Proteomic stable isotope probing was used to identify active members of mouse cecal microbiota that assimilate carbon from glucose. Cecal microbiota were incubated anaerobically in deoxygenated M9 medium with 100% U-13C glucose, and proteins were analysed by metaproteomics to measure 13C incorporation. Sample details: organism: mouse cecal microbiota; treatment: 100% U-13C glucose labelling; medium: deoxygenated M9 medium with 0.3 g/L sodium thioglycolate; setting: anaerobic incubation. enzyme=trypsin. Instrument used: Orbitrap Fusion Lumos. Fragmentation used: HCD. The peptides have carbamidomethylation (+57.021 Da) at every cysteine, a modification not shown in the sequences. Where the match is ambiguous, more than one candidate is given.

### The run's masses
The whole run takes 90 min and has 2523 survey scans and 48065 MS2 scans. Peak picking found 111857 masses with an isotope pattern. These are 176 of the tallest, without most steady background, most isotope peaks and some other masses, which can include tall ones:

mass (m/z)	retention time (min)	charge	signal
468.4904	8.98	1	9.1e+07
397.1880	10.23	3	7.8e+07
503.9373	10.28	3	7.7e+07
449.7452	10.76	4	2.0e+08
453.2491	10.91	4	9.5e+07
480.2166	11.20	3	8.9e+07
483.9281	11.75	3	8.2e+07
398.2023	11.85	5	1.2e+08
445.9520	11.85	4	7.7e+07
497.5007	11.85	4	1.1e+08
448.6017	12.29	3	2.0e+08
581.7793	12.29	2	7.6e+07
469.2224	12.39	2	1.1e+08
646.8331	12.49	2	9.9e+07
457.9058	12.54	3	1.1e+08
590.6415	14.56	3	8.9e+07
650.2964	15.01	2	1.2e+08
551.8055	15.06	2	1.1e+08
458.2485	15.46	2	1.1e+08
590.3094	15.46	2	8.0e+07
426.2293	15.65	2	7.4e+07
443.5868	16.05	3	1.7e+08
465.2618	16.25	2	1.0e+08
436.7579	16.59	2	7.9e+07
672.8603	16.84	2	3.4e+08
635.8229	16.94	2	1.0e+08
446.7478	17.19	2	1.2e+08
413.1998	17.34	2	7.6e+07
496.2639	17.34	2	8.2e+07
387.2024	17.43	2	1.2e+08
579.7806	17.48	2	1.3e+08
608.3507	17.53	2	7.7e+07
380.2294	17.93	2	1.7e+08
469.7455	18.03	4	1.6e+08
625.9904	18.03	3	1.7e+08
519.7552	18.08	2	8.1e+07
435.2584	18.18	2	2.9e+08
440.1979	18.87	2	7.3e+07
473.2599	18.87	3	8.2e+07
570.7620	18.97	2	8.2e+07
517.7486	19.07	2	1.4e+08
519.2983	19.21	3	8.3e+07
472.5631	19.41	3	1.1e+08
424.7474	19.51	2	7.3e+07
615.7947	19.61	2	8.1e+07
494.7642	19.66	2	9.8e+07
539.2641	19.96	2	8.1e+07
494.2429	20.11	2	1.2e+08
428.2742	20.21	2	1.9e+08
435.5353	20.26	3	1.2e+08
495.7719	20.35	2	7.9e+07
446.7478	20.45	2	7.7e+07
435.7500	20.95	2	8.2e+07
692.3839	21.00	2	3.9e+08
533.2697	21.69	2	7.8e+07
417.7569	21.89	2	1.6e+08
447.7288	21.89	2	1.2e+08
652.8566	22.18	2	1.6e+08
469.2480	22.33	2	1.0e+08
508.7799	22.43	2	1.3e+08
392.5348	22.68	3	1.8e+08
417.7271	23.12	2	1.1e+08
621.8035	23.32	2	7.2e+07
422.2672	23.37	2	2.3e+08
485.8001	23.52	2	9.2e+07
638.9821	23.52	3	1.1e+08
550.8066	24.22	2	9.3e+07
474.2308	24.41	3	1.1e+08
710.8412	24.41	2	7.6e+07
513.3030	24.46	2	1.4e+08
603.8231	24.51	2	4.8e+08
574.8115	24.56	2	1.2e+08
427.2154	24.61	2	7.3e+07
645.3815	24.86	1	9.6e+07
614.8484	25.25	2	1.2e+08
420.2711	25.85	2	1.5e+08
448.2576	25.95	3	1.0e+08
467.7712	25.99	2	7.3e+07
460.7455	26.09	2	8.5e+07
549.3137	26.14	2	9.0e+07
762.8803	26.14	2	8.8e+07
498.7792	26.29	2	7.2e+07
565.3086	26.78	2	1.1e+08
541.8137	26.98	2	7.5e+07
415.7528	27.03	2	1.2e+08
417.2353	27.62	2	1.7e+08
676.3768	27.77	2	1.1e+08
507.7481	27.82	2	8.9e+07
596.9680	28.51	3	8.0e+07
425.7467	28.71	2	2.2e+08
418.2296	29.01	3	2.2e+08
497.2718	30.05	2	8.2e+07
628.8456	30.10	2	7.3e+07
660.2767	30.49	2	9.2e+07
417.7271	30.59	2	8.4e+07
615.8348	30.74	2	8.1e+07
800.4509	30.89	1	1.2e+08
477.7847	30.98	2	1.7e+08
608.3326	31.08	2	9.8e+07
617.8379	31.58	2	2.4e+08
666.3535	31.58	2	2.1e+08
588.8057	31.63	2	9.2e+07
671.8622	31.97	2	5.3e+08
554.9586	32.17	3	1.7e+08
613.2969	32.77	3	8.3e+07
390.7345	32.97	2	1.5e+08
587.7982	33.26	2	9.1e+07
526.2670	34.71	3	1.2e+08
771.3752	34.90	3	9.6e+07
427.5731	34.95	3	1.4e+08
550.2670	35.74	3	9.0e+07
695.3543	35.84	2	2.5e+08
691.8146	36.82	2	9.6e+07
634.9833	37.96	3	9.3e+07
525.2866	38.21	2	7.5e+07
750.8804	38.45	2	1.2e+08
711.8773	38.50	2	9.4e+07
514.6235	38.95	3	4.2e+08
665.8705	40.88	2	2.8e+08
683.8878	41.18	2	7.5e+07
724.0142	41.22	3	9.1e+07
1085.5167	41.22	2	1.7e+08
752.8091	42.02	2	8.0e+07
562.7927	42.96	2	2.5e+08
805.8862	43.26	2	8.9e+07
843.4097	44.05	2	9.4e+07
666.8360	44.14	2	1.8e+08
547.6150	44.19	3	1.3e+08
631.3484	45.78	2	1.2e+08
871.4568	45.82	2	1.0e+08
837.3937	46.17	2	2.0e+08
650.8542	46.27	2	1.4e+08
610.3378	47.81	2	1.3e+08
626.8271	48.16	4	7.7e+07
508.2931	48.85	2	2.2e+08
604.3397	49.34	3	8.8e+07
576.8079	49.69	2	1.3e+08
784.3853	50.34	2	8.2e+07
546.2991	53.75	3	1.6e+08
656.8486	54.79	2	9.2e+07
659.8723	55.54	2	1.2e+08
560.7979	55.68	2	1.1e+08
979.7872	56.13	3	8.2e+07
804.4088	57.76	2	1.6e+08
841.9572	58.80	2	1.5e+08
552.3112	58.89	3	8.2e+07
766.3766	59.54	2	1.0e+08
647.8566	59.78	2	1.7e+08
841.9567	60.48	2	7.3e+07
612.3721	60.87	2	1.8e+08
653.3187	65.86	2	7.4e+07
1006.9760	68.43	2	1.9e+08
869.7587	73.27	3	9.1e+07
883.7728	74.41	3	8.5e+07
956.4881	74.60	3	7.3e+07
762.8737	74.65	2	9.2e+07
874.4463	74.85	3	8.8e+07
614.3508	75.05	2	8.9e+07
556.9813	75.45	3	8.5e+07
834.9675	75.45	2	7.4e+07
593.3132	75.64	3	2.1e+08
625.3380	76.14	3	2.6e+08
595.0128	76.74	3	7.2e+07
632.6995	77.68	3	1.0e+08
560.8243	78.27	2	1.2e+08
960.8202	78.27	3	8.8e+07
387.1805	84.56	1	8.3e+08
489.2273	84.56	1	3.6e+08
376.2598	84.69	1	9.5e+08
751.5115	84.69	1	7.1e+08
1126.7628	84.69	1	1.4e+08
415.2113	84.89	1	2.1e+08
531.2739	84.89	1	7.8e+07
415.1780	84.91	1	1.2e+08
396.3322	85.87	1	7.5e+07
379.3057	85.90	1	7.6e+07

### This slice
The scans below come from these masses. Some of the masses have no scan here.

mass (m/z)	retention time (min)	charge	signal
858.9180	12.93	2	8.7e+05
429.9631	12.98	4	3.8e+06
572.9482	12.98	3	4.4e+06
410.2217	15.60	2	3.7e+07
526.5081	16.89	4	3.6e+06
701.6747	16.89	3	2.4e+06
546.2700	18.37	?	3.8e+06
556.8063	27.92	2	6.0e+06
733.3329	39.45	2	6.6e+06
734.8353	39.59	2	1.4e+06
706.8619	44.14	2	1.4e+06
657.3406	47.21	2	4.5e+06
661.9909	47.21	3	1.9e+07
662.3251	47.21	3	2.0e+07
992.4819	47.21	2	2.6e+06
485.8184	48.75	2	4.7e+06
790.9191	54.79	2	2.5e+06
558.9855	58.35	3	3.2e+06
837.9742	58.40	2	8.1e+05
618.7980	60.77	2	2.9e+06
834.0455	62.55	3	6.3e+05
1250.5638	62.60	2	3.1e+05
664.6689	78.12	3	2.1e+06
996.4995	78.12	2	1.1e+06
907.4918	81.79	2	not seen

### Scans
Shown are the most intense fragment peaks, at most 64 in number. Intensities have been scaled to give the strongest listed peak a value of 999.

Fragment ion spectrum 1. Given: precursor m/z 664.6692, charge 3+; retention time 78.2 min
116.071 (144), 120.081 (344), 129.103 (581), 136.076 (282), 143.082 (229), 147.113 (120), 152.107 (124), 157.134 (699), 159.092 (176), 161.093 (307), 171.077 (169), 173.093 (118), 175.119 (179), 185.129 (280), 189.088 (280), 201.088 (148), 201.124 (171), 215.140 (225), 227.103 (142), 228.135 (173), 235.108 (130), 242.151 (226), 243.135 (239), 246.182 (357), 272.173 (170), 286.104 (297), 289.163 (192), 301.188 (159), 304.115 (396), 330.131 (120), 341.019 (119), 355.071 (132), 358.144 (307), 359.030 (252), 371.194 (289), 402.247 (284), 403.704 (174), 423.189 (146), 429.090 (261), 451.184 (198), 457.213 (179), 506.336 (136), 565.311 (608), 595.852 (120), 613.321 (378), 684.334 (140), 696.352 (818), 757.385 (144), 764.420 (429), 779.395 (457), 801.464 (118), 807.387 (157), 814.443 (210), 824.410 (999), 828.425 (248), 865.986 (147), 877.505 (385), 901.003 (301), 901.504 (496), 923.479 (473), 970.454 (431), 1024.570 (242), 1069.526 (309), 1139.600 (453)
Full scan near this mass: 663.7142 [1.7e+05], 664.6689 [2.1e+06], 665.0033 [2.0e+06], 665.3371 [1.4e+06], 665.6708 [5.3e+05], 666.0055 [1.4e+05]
Proposed peptide: LEQLEPMEVVQMYLNR, probability 99%
Peak labels:
y6	824.410
y5	696.352
y4	565.311
y7	923.479
b8	970.454
b5	613.321
b9	1069.526
internal EPM	358.144
b3	371.194
y3	402.247
imm Y	136.076
b2	243.135
a2	215.140
y2	289.163
internal PMEV	457.213
y1	175.119
y6-NH3	807.387

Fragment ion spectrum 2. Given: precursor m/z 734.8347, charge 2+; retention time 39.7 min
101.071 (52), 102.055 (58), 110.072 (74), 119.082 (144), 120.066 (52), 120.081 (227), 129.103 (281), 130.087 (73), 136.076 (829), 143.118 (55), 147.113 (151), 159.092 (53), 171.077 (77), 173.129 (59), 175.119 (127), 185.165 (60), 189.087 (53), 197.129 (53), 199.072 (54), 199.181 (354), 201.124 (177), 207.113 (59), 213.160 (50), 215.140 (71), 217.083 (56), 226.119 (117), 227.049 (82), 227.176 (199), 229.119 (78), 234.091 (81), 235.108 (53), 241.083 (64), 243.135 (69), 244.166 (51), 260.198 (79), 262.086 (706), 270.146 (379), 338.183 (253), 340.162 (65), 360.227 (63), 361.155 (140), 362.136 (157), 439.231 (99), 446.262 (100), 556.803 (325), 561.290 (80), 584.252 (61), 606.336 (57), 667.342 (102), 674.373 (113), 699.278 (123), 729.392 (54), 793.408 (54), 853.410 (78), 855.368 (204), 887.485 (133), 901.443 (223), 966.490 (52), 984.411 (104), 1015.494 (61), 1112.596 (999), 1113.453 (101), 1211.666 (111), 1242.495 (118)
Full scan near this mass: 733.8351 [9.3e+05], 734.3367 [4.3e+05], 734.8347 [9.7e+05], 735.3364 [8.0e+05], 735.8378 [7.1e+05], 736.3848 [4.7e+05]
Proposed peptide: DTYANPEEWNVK isolated at M+3, probability 75% / something else, probability 25%
Peak labels:
imm Y	136.076
y1-H2O	129.103
y7	901.443
b3-H2O	362.136
y1	147.113
y1-NH3	130.087
y3	360.227
y8	1015.494
imm E	102.055
b2	217.083
b2-H2O	199.072
imm W	159.092
a2	189.087

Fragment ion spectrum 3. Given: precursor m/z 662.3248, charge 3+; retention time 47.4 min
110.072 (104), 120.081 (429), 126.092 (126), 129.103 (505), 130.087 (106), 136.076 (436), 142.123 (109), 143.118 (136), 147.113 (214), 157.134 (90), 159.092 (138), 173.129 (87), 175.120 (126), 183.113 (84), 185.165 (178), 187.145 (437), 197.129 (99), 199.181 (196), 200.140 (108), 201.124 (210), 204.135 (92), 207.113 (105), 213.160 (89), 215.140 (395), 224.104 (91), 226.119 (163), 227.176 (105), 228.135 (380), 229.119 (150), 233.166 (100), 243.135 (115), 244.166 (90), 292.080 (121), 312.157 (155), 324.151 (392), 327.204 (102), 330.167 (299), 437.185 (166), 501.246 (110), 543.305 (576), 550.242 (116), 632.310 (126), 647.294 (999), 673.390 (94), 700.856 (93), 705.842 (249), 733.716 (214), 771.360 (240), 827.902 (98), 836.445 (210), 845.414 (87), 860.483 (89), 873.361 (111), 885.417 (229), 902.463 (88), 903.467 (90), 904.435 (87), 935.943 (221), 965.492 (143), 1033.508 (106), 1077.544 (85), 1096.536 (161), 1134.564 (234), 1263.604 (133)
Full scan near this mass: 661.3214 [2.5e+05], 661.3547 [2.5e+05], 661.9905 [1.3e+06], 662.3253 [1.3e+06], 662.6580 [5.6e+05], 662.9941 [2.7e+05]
Proposed peptide: ITDLMFEGTEDDLKQTK isolated at M+1, probability 99%
Peak labels:
y1-H2O	129.103
a2	187.145
imm F	120.081
b2	215.140
b3	330.167
y12++	705.842
y13++	771.360
y10	1134.564
y15++	885.417
y16++	935.943
y1	147.113
b3-H2O	312.157
y11	1263.604
y11++	632.310
y1-NH3	130.087
b2-H2O	197.129
y14++	827.902
y9	1077.544

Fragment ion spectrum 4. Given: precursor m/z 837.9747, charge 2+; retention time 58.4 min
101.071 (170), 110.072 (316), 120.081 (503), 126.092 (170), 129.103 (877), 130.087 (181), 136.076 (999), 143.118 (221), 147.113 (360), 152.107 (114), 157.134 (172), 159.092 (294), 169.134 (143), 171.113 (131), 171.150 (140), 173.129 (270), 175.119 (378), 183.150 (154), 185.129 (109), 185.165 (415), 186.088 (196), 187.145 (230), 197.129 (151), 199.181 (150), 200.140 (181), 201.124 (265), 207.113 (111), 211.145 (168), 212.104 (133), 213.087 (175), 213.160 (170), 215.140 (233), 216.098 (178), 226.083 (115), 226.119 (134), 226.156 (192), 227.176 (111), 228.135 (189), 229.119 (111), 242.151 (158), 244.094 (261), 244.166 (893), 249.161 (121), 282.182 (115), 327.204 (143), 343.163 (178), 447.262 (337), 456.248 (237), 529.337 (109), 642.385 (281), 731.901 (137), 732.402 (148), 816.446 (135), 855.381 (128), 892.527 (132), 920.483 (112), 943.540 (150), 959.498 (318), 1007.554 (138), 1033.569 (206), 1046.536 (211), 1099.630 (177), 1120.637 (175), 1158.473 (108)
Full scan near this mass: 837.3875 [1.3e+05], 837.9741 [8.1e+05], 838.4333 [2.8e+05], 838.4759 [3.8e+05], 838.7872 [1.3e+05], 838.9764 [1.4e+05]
Proposed peptide: VINEVLDHLPTSLPK, probability 99%
Peak labels:
y2	244.166
y1-H2O	129.103
a2	185.165
y1	147.113
imm H	110.072
y6	642.385
b4	456.248
b9	1033.569
y2-H2O	226.156
y1-NH3	130.087
internal NEV	343.163
y10	1120.637
b2	213.160
y13++ 13C	732.402
b3	327.204
y9	1007.554
y13++	731.901
y8	892.527
b8	920.483

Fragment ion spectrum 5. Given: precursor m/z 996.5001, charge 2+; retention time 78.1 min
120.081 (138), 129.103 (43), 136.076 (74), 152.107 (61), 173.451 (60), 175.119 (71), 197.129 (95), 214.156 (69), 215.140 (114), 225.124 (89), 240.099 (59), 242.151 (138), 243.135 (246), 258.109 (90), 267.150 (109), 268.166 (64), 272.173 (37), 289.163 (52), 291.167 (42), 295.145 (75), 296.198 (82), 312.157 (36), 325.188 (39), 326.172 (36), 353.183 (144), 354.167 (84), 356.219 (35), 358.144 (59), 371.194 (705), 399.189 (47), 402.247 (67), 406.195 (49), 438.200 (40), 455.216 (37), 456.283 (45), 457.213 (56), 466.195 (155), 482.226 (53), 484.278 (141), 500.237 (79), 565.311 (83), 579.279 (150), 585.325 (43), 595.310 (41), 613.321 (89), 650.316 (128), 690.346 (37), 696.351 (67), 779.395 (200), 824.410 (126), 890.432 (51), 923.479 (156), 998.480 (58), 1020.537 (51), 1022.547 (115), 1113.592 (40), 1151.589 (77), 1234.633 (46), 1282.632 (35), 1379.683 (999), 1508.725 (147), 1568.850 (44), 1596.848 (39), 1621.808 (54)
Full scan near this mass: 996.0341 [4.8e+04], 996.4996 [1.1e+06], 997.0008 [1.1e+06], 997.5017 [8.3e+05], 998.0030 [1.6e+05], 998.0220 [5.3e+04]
Same neutral mass as scan 1, in a different charge state and at about the same time. Shared peaks include that scan's b5, y1, y2, y3, y4, y5, y6 and y7.
Proposed peptide: LEQLEPMEVVQMYLNR, probability 99%
Peak labels:
y11	1379.683
b3	371.194
b2	243.135
y7	923.479
y12	1508.725
b3-H2O	353.183
b4	484.278
internal QL	242.151
y6	824.410
y8	1022.547
a2	215.140
internal EQ	258.109
b5	613.321
b2-H2O	225.124
b3-NH3	354.167
y4	565.311
internal EQLE	500.237
y9	1151.589
imm Y	136.076
y1	175.119
internal QL-CO	214.156
y3	402.247
y5	696.351
internal EPM	358.144
internal EQ-H2O	240.099
internal PMEV	457.213
y13	1621.808
y2	289.163
a4	456.283
a5	585.325
b5-H2O	595.310
y11++	690.346
y10	1282.632

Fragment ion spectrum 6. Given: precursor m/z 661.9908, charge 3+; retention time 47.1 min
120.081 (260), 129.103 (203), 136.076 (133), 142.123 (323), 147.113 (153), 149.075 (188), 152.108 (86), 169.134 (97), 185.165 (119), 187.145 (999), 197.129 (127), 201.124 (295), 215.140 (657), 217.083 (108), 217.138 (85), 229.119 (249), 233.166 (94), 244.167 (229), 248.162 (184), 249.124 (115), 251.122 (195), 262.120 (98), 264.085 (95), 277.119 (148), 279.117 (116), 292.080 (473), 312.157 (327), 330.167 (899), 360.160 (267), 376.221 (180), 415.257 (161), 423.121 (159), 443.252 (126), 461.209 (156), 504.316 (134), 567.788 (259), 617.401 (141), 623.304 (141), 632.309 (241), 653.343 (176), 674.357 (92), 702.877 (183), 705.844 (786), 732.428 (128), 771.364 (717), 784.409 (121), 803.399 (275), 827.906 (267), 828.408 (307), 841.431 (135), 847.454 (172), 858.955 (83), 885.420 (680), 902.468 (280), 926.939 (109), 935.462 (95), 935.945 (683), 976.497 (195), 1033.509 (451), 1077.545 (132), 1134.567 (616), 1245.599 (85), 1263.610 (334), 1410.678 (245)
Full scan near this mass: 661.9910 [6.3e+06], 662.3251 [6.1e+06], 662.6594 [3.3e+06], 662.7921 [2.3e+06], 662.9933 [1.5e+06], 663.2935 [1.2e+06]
Proposed peptide: ITDLMFEGTEDDLKQTK, probability 99%
Peak labels:
a2	187.145
b3	330.167
y12++	705.844
y13++	771.364
y16++	935.945
y15++	885.420
b2	215.140
y10	1134.567
y11	1263.610
b3-H2O	312.157
y14++ 13C	828.408
internal DL-CO	201.124
internal DLM	360.160
y14++	827.906
imm F	120.081
y10++	567.788
internal DL	229.119
y12	1410.678
y11++	632.309
y1-H2O	129.103
internal MF-CO	251.122
y8	976.497
y2	248.162
y3	376.221
y7	847.454
a4	415.257
internal TDLM	461.209
y1	147.113
internal FE	277.119
y5	617.401
y11-H2O++	623.304
y4	504.316
y9	1077.545
y6	732.428
b2-H2O	197.129
b4	443.252
internal MF	279.117
internal FE-CO	249.124
y16-H2O++	926.939
internal TD	217.083
y11-H2O	1245.599

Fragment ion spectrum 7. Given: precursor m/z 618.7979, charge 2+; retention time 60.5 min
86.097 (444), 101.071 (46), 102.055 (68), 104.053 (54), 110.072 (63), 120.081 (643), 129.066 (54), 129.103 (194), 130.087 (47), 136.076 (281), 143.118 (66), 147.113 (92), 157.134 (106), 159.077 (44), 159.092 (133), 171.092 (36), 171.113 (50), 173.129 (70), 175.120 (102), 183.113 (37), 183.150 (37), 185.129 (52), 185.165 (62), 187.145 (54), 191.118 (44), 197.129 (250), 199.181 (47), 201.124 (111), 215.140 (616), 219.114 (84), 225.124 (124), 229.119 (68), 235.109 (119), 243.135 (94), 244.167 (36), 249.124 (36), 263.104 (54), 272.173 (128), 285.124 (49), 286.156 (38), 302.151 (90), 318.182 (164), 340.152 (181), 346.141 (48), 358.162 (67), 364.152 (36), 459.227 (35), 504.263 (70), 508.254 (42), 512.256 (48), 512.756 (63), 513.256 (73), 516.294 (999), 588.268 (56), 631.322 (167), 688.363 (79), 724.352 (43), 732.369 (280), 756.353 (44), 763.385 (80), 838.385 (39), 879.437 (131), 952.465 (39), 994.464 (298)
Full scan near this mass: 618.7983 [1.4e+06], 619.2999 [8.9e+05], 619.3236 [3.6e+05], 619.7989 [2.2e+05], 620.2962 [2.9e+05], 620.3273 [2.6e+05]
Proposed peptide: EIDFTDPFPR, probability 99%
Peak labels:
y4	516.294
imm F	120.081
a2	215.140
imm L/I	86.097
y8	994.464
y6	732.369
b3-H2O	340.152
y5	631.322
y7	879.437
y2	272.173
b2-H2O	225.124
internal DF-CO	235.109
internal ID-CO	201.124
y1	175.120
b2	243.135
internal ID	229.119
a1	102.055
b3	358.162
b5-H2O	588.268
internal DF	263.104
internal DFT-H2O	346.141
internal FT	249.124
internal DFT	364.152

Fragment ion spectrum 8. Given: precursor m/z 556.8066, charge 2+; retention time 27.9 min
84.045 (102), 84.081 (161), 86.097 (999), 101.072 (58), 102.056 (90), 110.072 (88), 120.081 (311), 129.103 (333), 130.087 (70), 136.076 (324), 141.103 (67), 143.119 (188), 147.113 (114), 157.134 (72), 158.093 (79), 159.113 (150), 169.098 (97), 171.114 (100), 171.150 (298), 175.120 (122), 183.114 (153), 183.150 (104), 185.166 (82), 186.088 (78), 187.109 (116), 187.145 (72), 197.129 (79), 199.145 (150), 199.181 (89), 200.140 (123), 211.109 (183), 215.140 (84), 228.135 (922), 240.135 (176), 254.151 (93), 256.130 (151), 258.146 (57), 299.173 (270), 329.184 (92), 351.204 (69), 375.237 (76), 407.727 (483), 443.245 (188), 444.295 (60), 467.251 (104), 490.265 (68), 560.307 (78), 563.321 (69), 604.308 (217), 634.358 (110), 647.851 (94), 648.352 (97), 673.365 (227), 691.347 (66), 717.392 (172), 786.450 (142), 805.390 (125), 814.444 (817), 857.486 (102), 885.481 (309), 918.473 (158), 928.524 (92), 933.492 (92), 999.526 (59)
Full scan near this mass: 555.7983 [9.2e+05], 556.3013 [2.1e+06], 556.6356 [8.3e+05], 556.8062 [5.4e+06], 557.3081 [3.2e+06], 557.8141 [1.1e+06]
Proposed peptide: LNAPINDLSR, probability 99%
Peak labels:
imm L/I	86.097
b2	228.135
y7	814.444
y7++	407.727
y8	885.481
b3	299.173
y5	604.308
y8++	443.245
b2-NH3	211.109
y6	717.392
a2	200.140
y1	175.120
internal AP	169.098
y1-NH3	158.093
internal NA	186.088
y3	375.237
y4	490.265
internal AP-CO	141.103
y9	999.526

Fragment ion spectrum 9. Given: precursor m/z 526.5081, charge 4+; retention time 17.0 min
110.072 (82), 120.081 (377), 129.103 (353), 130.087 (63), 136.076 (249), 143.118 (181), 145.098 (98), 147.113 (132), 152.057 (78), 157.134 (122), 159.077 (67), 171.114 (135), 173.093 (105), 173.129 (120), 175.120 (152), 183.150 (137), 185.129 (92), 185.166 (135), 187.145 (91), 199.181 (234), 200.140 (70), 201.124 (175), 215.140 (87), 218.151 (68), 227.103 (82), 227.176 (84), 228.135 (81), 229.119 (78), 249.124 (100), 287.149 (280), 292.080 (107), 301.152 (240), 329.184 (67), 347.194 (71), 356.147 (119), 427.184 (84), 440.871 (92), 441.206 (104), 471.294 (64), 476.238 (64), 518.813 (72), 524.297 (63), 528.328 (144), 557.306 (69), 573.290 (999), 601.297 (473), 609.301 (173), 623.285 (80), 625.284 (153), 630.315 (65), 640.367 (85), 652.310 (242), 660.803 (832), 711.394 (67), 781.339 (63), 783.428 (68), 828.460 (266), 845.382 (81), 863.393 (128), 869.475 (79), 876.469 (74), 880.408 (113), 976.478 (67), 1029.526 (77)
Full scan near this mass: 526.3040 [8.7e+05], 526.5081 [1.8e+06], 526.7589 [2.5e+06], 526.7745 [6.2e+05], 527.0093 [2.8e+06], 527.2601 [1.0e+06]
Proposed peptide: MCTVAQGVHHGAAPIPEEAK, probability 90%
Peak labels:
y5	573.290
b13++	660.803
y1-H2O	129.103
y5++	287.149
y2-NH3	201.124
b12++	625.284
y1	147.113
internal PEE	356.147
b2	292.080
b13+++ 13C	441.206
b13+++	440.871
internal PEEA	427.184
imm H	110.072
y3	347.194
y2-H2O	200.140
y2	218.151
y7	783.428
y3-H2O	329.184
y4	476.238
y1-NH3	130.087

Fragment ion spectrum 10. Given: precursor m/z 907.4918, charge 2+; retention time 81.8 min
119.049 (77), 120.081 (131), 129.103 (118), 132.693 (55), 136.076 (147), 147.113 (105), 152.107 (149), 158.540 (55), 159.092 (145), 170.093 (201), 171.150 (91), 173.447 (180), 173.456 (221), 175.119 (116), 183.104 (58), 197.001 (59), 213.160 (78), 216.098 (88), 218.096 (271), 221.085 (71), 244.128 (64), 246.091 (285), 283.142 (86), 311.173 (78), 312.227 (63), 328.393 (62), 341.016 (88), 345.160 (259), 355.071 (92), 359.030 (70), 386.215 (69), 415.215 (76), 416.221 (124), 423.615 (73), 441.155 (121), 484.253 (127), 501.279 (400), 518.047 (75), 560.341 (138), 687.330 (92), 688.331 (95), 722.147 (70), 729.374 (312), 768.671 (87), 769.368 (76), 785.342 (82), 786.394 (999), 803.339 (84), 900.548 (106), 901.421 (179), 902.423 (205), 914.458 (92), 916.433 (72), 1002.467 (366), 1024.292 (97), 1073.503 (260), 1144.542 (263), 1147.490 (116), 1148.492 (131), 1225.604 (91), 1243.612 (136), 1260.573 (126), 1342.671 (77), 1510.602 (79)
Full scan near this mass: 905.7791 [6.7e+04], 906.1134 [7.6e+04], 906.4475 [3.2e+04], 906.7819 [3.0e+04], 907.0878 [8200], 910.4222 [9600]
Proposed peptide: not identified

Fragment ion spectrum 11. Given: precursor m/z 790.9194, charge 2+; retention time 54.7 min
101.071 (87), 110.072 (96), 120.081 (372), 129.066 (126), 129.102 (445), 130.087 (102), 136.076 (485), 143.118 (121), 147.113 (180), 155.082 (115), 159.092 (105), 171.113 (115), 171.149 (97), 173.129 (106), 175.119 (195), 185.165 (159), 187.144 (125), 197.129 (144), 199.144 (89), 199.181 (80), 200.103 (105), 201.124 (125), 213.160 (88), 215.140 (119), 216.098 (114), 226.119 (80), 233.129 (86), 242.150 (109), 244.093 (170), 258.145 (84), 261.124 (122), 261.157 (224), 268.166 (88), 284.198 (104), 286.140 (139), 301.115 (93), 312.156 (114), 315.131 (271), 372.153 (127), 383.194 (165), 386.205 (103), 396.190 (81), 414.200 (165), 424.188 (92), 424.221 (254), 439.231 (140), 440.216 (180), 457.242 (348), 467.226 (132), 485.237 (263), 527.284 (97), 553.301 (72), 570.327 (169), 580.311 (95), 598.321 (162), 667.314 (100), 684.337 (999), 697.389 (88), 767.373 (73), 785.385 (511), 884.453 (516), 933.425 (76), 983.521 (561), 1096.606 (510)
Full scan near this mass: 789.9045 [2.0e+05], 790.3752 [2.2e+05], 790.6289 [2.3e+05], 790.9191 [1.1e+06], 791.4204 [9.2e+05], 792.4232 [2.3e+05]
Proposed peptide: AGADGLLVVTPYYNK, probability 99%
Peak labels:
y5	684.337
y8	983.521
y7	884.453
y6	785.385
y9	1096.606
imm Y	136.076
y1-H2O	129.102
a6	457.242
b4	315.131
b6	485.237
y3	424.221
y2	261.157
y1	147.113
internal GAD	244.093
a7	570.327
b7	598.321
internal LV-CO	185.165
internal DGL	286.140
b6-H2O	467.226
b5	372.153
b2	129.066
internal VT	201.124
internal PY	261.124
internal GL-CO	143.118
internal GL	171.113
internal VT-CO	173.129
b3	200.103
internal GLL	284.198
y1-NH3	130.087
y5-NH3	667.314
internal VV-CO	171.149
b7-H2O	580.311
internal GADG	301.115
internal PYY	424.188
internal VV	199.144
internal LV	213.160
b8	697.389
a2	101.071
internal PY-CO	233.129
y6-H2O	767.373

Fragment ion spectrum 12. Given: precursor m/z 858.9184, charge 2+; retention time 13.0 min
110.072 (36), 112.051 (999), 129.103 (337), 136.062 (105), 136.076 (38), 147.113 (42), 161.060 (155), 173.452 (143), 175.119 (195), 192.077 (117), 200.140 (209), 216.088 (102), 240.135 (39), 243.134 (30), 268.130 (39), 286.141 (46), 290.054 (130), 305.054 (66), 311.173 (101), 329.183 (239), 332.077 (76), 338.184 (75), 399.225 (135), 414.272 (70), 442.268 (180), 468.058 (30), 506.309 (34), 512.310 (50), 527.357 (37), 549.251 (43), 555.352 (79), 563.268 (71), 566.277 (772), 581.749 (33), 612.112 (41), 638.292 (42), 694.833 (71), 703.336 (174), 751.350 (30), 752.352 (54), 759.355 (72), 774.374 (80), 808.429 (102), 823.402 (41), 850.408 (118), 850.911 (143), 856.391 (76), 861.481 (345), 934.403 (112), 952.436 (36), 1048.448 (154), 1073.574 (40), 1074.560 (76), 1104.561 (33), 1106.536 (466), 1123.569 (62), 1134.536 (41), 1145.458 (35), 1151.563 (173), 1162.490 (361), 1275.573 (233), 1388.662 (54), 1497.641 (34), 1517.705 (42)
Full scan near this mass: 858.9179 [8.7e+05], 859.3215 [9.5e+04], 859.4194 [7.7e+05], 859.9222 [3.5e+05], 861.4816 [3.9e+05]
Proposed peptide: AKEIINNCAHPMYR, probability 99%
Peak labels:
y4	566.277
y9	1162.490
b3	329.183
y10	1275.573
b2	200.140
y1	175.119
b4	442.268
y5	703.336
b10	1151.563
y8	1048.448
precursor-NH3++ 13C	850.911
precursor-NH3++	850.408
y7	934.403
b3-H2O	311.173
y6	774.374
b5	555.352
y2	338.184
y12++	759.355
y11++	694.833
a4	414.272
a10	1123.569
y11	1388.662
y4-NH3	549.251
y12	1517.705
y10++	638.292
b10-NH3	1134.536
y13++	823.402
imm Y	136.076
a5	527.357
imm H	110.072
y9-NH3	1145.458
y9++	581.749
internal EI	243.134

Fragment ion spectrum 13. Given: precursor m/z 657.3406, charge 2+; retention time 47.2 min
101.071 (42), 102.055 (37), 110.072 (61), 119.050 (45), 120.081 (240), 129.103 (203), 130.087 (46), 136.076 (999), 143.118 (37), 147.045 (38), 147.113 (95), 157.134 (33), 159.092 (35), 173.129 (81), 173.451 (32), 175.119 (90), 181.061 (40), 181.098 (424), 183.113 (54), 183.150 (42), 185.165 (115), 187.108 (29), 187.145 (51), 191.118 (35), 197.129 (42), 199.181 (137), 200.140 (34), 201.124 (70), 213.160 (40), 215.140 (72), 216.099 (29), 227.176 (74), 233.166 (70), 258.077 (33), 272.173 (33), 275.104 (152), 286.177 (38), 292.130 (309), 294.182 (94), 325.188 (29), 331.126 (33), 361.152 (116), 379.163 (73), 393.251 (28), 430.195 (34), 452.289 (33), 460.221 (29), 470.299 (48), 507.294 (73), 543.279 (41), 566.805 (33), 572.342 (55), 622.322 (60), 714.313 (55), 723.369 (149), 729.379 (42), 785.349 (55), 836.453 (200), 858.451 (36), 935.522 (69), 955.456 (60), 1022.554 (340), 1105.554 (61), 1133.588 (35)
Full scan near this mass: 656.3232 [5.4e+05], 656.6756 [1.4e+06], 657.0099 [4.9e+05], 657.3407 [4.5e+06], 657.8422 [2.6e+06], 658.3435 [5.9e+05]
Proposed peptide: YQSVLTDNVFK, probability 99%
Peak labels:
imm Y	136.076
y9	1022.554
b2	292.130
imm F	120.081
y1-H2O	129.103
y7	836.453
b2-NH3	275.104
y6	723.369
b3-H2O	361.152
internal VL-CO	185.165
y1	147.113
y2	294.182
y4	507.294
b3	379.163
internal LT	215.140
y8	935.522
y5	622.322
internal LT-CO	187.145
y1-NH3	130.087
imm Q	101.071
internal LT-H2O	197.129
internal VL	213.160
y10-NH3	1133.588
internal TDNV	430.195
y10-H2O++	566.805
internal TDN	331.126
internal SV	187.108
b4-H2O	460.221
internal QS	216.099
y3	393.251

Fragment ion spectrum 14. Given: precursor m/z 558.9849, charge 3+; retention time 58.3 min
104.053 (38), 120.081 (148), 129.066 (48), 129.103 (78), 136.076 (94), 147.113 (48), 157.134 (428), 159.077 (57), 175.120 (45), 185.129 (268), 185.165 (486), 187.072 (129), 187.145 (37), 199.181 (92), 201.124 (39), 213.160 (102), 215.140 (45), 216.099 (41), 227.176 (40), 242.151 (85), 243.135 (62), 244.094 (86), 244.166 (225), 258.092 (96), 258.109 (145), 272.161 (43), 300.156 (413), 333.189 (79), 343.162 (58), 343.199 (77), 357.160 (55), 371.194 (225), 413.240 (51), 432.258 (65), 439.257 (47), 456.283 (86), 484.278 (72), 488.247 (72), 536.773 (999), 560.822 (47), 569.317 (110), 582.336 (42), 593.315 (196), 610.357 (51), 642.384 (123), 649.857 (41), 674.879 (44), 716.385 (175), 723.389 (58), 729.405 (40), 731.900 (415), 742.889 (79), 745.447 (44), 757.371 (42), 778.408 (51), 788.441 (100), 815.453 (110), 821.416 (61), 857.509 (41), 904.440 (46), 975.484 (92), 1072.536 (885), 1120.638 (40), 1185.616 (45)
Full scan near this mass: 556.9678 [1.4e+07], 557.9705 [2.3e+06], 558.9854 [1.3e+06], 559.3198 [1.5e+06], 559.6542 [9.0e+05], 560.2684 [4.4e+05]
The same neutral mass as scan 4, at another charge and at about the same time. The peaks in common include scan 4's b2, y1, y2, y6, y10 and y13++.
Proposed peptide: VINEVLDHLPTSLPK, probability 99%
Peak labels:
a2	185.165
y13++	731.900
y2	244.166
y6	642.384
b2	213.160
y14++	788.441
y1-H2O	129.103
internal NEV	343.162
y13-NH3++	723.389
y11++	610.357
y1	147.113
y10++	560.822
y12++	674.879
y10	1120.638

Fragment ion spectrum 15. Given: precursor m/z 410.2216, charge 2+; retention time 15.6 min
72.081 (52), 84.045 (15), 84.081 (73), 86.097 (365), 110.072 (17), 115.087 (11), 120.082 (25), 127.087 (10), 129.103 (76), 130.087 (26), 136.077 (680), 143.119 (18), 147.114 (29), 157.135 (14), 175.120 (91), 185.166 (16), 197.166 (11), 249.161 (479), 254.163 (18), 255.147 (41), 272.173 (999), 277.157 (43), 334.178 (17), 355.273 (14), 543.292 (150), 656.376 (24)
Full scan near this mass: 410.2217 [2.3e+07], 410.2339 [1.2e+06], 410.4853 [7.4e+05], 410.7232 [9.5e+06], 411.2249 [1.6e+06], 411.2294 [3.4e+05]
Proposed peptide: YIGVDPR, probability 75% / something else, probability 25%
Peak labels:
y2	272.173
imm Y	136.077
a2	249.161
imm L/I	86.097
y5	543.292
y1	175.120
imm V	72.081
b2	277.157
y2-NH3	255.147
y6	656.376
y2-H2O	254.163
b3	334.178

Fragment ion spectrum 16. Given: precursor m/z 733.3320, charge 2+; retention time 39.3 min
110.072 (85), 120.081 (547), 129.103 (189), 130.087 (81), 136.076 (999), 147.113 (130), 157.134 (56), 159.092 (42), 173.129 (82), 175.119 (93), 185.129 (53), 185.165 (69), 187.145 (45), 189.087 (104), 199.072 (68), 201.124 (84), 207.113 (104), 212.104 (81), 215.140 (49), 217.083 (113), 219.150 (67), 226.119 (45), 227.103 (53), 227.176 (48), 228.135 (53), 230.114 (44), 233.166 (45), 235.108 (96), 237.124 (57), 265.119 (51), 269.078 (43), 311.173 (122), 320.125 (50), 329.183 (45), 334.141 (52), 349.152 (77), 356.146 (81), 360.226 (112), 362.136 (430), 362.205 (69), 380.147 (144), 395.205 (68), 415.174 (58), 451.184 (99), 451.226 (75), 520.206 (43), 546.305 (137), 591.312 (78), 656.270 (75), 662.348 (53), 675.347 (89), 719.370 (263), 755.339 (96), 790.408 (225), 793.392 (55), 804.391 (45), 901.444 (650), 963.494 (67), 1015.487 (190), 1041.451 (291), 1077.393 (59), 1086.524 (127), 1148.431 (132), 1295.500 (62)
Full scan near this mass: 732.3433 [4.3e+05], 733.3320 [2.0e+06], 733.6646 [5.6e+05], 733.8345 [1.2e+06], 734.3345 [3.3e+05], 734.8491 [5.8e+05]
Proposed peptide: DTYANPEEWNVK, probability 99%
Peak labels:
imm Y	136.076
y7	901.444
b3-H2O	362.136
y8	1015.487
y1-H2O	129.103
b3	380.147
y4	546.305
y1	147.113
y9	1086.524
b2	217.083
y3	360.226
internal YA-CO	207.113
a2	189.087
b4	451.184
internal PEEWNV	755.339
internal YA	235.108
y5	675.347
y1-NH3	130.087
internal NP	212.104
internal PEE	356.146
internal YAN	349.152
internal PEEWN	656.270
y7++	451.226
b2-H2O	199.072
internal TY-CO	237.124
internal PE	227.103
internal TY	265.119
y6	804.391
imm W	159.092

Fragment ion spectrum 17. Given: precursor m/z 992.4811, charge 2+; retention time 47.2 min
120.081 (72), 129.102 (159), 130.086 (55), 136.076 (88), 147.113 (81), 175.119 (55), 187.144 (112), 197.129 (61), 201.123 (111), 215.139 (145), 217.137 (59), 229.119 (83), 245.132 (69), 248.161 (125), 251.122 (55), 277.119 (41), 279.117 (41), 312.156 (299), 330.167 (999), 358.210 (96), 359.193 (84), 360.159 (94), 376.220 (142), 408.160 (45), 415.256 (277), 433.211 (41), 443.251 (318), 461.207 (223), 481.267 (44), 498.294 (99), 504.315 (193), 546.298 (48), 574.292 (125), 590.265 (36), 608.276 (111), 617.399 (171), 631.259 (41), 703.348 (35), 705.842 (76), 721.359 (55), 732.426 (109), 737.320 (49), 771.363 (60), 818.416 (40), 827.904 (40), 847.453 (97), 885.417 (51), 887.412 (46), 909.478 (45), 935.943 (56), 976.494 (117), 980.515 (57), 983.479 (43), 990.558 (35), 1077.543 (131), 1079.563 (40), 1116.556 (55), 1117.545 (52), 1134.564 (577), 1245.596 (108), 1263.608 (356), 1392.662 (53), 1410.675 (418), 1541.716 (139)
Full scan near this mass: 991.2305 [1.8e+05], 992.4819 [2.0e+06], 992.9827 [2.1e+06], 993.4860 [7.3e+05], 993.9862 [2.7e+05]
Same neutral mass as scan 6, in a different charge state and at about the same time. Shared peaks include that scan's y10, y11, y12, y12++, y13++, y14++, y15++ and y16++.
Proposed peptide: ITDLMFEGTEDDLKQTK, probability 99%
Peak labels:
b3	330.167
y10	1134.564
y12	1410.675
y11	1263.608
b4	443.251
b3-H2O	312.156
a4	415.256
internal TDLM	461.207
y4	504.315
y5	617.399
y1-H2O	129.102
b2	215.139
y3	376.220
y13	1541.716
y9	1077.543
y2	248.161
b5	574.292
y8	976.494
a2	187.144
internal DL-CO	201.123
y6	732.426
y11-H2O	1245.596
y7	847.453
y3-H2O	358.210
internal DLM	360.159
y3-NH3	359.193
internal DL	229.119
y1	147.113
y12++	705.842
imm F	120.081
internal LM	245.132
b2-H2O	197.129
y13++	771.363
internal LM-CO	217.137
y16++	935.943
internal MF-CO	251.122
y10-H2O	1116.556
y1-NH3	130.086
b6	721.359
y12-H2O	1392.662
y10-NH3	1117.545
y15++	885.417
a5	546.298
internal MFE	408.160
precursor-H2O++	983.479
internal MF	279.117
internal FE	277.119
y14++	827.904
b6-H2O	703.348

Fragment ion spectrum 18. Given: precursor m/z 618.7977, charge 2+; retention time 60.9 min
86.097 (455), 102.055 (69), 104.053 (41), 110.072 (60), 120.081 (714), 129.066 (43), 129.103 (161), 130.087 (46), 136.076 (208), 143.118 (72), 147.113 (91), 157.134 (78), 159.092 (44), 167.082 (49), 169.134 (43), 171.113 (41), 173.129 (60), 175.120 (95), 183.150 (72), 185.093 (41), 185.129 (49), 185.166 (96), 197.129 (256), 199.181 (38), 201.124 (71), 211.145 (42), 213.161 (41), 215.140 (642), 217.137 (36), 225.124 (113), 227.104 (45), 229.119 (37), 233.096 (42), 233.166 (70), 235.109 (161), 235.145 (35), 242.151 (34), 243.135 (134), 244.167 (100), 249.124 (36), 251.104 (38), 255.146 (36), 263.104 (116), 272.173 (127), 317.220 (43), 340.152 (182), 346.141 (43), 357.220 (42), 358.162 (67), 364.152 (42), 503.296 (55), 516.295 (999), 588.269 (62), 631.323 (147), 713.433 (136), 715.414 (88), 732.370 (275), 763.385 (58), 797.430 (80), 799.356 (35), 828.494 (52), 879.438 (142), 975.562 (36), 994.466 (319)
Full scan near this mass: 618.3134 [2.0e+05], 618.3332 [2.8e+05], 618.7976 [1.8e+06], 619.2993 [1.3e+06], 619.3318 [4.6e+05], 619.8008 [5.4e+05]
Same precursor as scan 7 and at about the same time. The peaks in common include scan 7's b3, y1, y2, y4, y5, y6, y7 and y8.
Proposed peptide: EIDFTDPFPR, probability 99%
Peak labels:
y4	516.295
imm F	120.081
a2	215.140
imm L/I	86.097
y8	994.466
y6	732.370
b3-H2O	340.152
internal DF-CO	235.109
y5	631.323
y7	879.438
b2	243.135
y2	272.173
internal DF	263.104
b2-H2O	225.124
y1	175.120
internal ID-CO	201.124
a1	102.055
b3	358.162
b5-H2O	588.269
internal DFT-H2O	346.141
internal DFT	364.152
internal ID	229.119
internal FT	249.124
y2-NH3	255.146

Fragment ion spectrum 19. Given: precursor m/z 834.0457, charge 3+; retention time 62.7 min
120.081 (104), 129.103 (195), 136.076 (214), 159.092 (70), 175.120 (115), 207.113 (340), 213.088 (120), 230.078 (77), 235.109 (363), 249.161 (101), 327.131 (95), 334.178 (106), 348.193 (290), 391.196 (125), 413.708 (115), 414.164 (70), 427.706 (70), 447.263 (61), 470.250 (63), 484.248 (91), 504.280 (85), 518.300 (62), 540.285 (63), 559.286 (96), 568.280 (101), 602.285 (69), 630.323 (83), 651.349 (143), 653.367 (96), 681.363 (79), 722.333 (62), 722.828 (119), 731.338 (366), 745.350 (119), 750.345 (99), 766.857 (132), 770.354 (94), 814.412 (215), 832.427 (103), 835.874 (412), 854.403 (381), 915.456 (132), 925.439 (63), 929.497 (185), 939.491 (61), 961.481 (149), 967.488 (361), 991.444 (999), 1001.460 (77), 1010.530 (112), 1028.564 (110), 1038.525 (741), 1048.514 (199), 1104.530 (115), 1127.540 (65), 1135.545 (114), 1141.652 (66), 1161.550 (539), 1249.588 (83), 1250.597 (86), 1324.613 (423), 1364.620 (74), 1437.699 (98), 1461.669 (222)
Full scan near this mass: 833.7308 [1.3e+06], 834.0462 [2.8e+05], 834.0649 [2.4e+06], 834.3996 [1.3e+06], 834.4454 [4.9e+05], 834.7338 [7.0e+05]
Proposed peptide: TMVCPANNIPDGWEGLDAGPETR, probability 90%
Peak labels:
y9	915.456
y7	745.350
y1	175.120
y14++	750.345
y5	559.286
y4-H2O	484.248
y6	630.323
b9	1001.460
imm W	159.092
Another precursor seems to contribute: AGEDREPVIAPDNSSFYFLSER [z=3] - y3 391.196, y4 504.280, y5 651.349, y6 814.412, b8 854.403, y7 961.481, b9 967.488, b10 1038.525, y8 1048.514, y9 1135.545, y10 1249.588, y11 1364.620, y12 1461.669

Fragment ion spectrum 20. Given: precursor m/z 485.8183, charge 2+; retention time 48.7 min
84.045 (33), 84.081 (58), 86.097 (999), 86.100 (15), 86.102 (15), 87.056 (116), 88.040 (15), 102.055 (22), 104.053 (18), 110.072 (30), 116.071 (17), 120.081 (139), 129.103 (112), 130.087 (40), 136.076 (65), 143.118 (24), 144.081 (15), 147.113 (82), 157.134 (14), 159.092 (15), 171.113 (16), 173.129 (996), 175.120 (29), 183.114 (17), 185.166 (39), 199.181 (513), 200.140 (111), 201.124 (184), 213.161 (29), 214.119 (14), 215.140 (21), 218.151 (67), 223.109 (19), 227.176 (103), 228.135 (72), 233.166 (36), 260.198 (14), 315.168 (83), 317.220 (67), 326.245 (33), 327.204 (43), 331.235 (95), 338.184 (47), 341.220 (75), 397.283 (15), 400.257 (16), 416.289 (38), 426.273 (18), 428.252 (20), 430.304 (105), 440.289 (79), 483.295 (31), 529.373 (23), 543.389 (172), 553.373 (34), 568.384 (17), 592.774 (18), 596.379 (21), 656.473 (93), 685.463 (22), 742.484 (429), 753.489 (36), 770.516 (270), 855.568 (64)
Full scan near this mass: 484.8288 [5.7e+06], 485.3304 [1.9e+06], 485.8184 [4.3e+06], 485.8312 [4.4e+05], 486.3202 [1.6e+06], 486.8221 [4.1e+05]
Proposed peptide: SLNIIVLAK, probability 99%
Peak labels:
imm L/I	86.097
a2	173.129
y7	770.516
b2	201.124
y5	543.389
imm N	87.056
y1-H2O	129.103
y2-H2O	200.140
y4	430.304
y3	331.235
y6	656.473
b3	315.168
y1	147.113
internal LN	228.135
y2	218.151
imm K-NH3	84.081
y1-NH3	130.087
internal IV-CO	185.166
b7	753.489
internal IIV	326.245
internal IV	213.161
b4	428.252
b2-H2O	183.114
a4	400.257
internal IVLA	397.283
Another precursor seems to contribute: IIGGVLVGIK [z=2] - b2 227.176, y2 260.198, y3 317.220, b4 341.220, y4 416.289, b5 440.289, y5 529.373, b6 553.373, y7 685.463, y8 742.484, y9 855.568

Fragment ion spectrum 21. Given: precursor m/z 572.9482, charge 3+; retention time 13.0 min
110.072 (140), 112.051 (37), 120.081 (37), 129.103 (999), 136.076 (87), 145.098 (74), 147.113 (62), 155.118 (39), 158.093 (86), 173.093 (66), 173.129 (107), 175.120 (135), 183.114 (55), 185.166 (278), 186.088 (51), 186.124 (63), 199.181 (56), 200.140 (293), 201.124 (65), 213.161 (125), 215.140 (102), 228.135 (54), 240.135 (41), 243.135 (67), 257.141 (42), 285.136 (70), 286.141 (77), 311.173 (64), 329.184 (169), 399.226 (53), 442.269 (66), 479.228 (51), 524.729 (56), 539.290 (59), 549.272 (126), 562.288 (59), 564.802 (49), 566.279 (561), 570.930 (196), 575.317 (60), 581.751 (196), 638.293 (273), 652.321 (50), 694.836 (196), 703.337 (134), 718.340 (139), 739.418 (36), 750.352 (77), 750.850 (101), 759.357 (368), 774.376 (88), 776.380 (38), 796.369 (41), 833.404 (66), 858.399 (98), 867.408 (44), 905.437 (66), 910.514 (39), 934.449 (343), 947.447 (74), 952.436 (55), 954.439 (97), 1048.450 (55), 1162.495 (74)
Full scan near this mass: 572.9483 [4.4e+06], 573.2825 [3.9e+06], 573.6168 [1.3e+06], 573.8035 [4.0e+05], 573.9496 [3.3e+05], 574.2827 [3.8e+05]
The same neutral mass as scan 12, in a different charge state and at about the same time. The peaks in common include that scan's y5, y6, y8, y9, y9++, y10++, y11++ and y12++.
Proposed peptide: AKEIINNCAHPMYR, probability 99%
Peak labels:
y4	566.279
y12++	759.357
b2	200.140
y10++	638.293
y9++	581.751
y11++	694.836
b3	329.184
imm H	110.072
y1	175.120
y5	703.337
y13+++	549.272
internal EI-CO	215.140
y12-NH3++	750.850
y6	774.376
imm Y	136.076
y1-NH3	158.093
y12-H2O++	750.352
y9	1162.495
internal EI	243.135
b4	442.269
b3-H2O	311.173
y8++	524.729
b2-NH3	183.114
y8	1048.450
internal IN	228.135

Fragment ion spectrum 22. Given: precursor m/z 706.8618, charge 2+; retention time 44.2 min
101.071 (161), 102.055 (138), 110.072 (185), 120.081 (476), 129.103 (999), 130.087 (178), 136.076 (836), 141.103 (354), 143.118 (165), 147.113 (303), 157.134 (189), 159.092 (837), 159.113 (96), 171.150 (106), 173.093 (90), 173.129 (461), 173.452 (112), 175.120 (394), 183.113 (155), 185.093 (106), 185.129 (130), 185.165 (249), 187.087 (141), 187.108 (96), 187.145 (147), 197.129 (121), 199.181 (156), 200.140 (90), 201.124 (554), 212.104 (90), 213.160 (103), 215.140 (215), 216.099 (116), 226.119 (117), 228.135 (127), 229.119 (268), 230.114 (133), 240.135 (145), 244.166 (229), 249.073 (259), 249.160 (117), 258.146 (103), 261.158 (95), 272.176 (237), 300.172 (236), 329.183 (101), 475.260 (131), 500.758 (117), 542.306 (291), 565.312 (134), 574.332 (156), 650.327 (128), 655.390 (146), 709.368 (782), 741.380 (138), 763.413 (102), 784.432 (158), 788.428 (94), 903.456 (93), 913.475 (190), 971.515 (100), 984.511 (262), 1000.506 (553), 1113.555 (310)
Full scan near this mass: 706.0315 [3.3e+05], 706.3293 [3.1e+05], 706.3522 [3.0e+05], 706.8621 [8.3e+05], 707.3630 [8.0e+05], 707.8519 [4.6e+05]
Proposed peptide: IWEAEELPNGVR, probability 99%
Peak labels:
imm W	159.092
y1	175.120
y10	1113.555
y5	542.306
y9	984.511
a2	272.176
b2	300.172
y8	913.475
y7	784.432
y6	655.390
imm E	102.055
y11++	650.327

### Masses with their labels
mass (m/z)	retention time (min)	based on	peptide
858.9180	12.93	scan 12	AKEIINNCAHPMYR
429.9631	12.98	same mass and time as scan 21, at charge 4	AKEIINNCAHPMYR
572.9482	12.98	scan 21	AKEIINNCAHPMYR
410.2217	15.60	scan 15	YIGVDPR (uncertain)
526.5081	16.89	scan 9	MCTVAQGVHHGAAPIPEEAK
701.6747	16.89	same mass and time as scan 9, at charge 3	MCTVAQGVHHGAAPIPEEAK
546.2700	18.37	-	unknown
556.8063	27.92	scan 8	LNAPINDLSR
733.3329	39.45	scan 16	DTYANPEEWNVK
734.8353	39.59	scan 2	DTYANPEEWNVK isolated at M+3 (uncertain)
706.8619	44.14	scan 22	IWEAEELPNGVR
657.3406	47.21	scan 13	YQSVLTDNVFK
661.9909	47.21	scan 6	ITDLMFEGTEDDLKQTK
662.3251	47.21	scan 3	ITDLMFEGTEDDLKQTK isolated at M+1
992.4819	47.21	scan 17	ITDLMFEGTEDDLKQTK
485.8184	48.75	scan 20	SLNIIVLAK
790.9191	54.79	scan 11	AGADGLLVVTPYYNK
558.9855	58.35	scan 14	VINEVLDHLPTSLPK
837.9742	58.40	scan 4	VINEVLDHLPTSLPK
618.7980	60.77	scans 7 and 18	EIDFTDPFPR
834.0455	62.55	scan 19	TMVCPANNIPDGWEGLDAGPETR
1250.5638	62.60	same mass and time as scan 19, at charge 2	TMVCPANNIPDGWEGLDAGPETR
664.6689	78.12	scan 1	LEQLEPMEVVQMYLNR
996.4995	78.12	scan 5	LEQLEPMEVVQMYLNR
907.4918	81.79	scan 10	unknown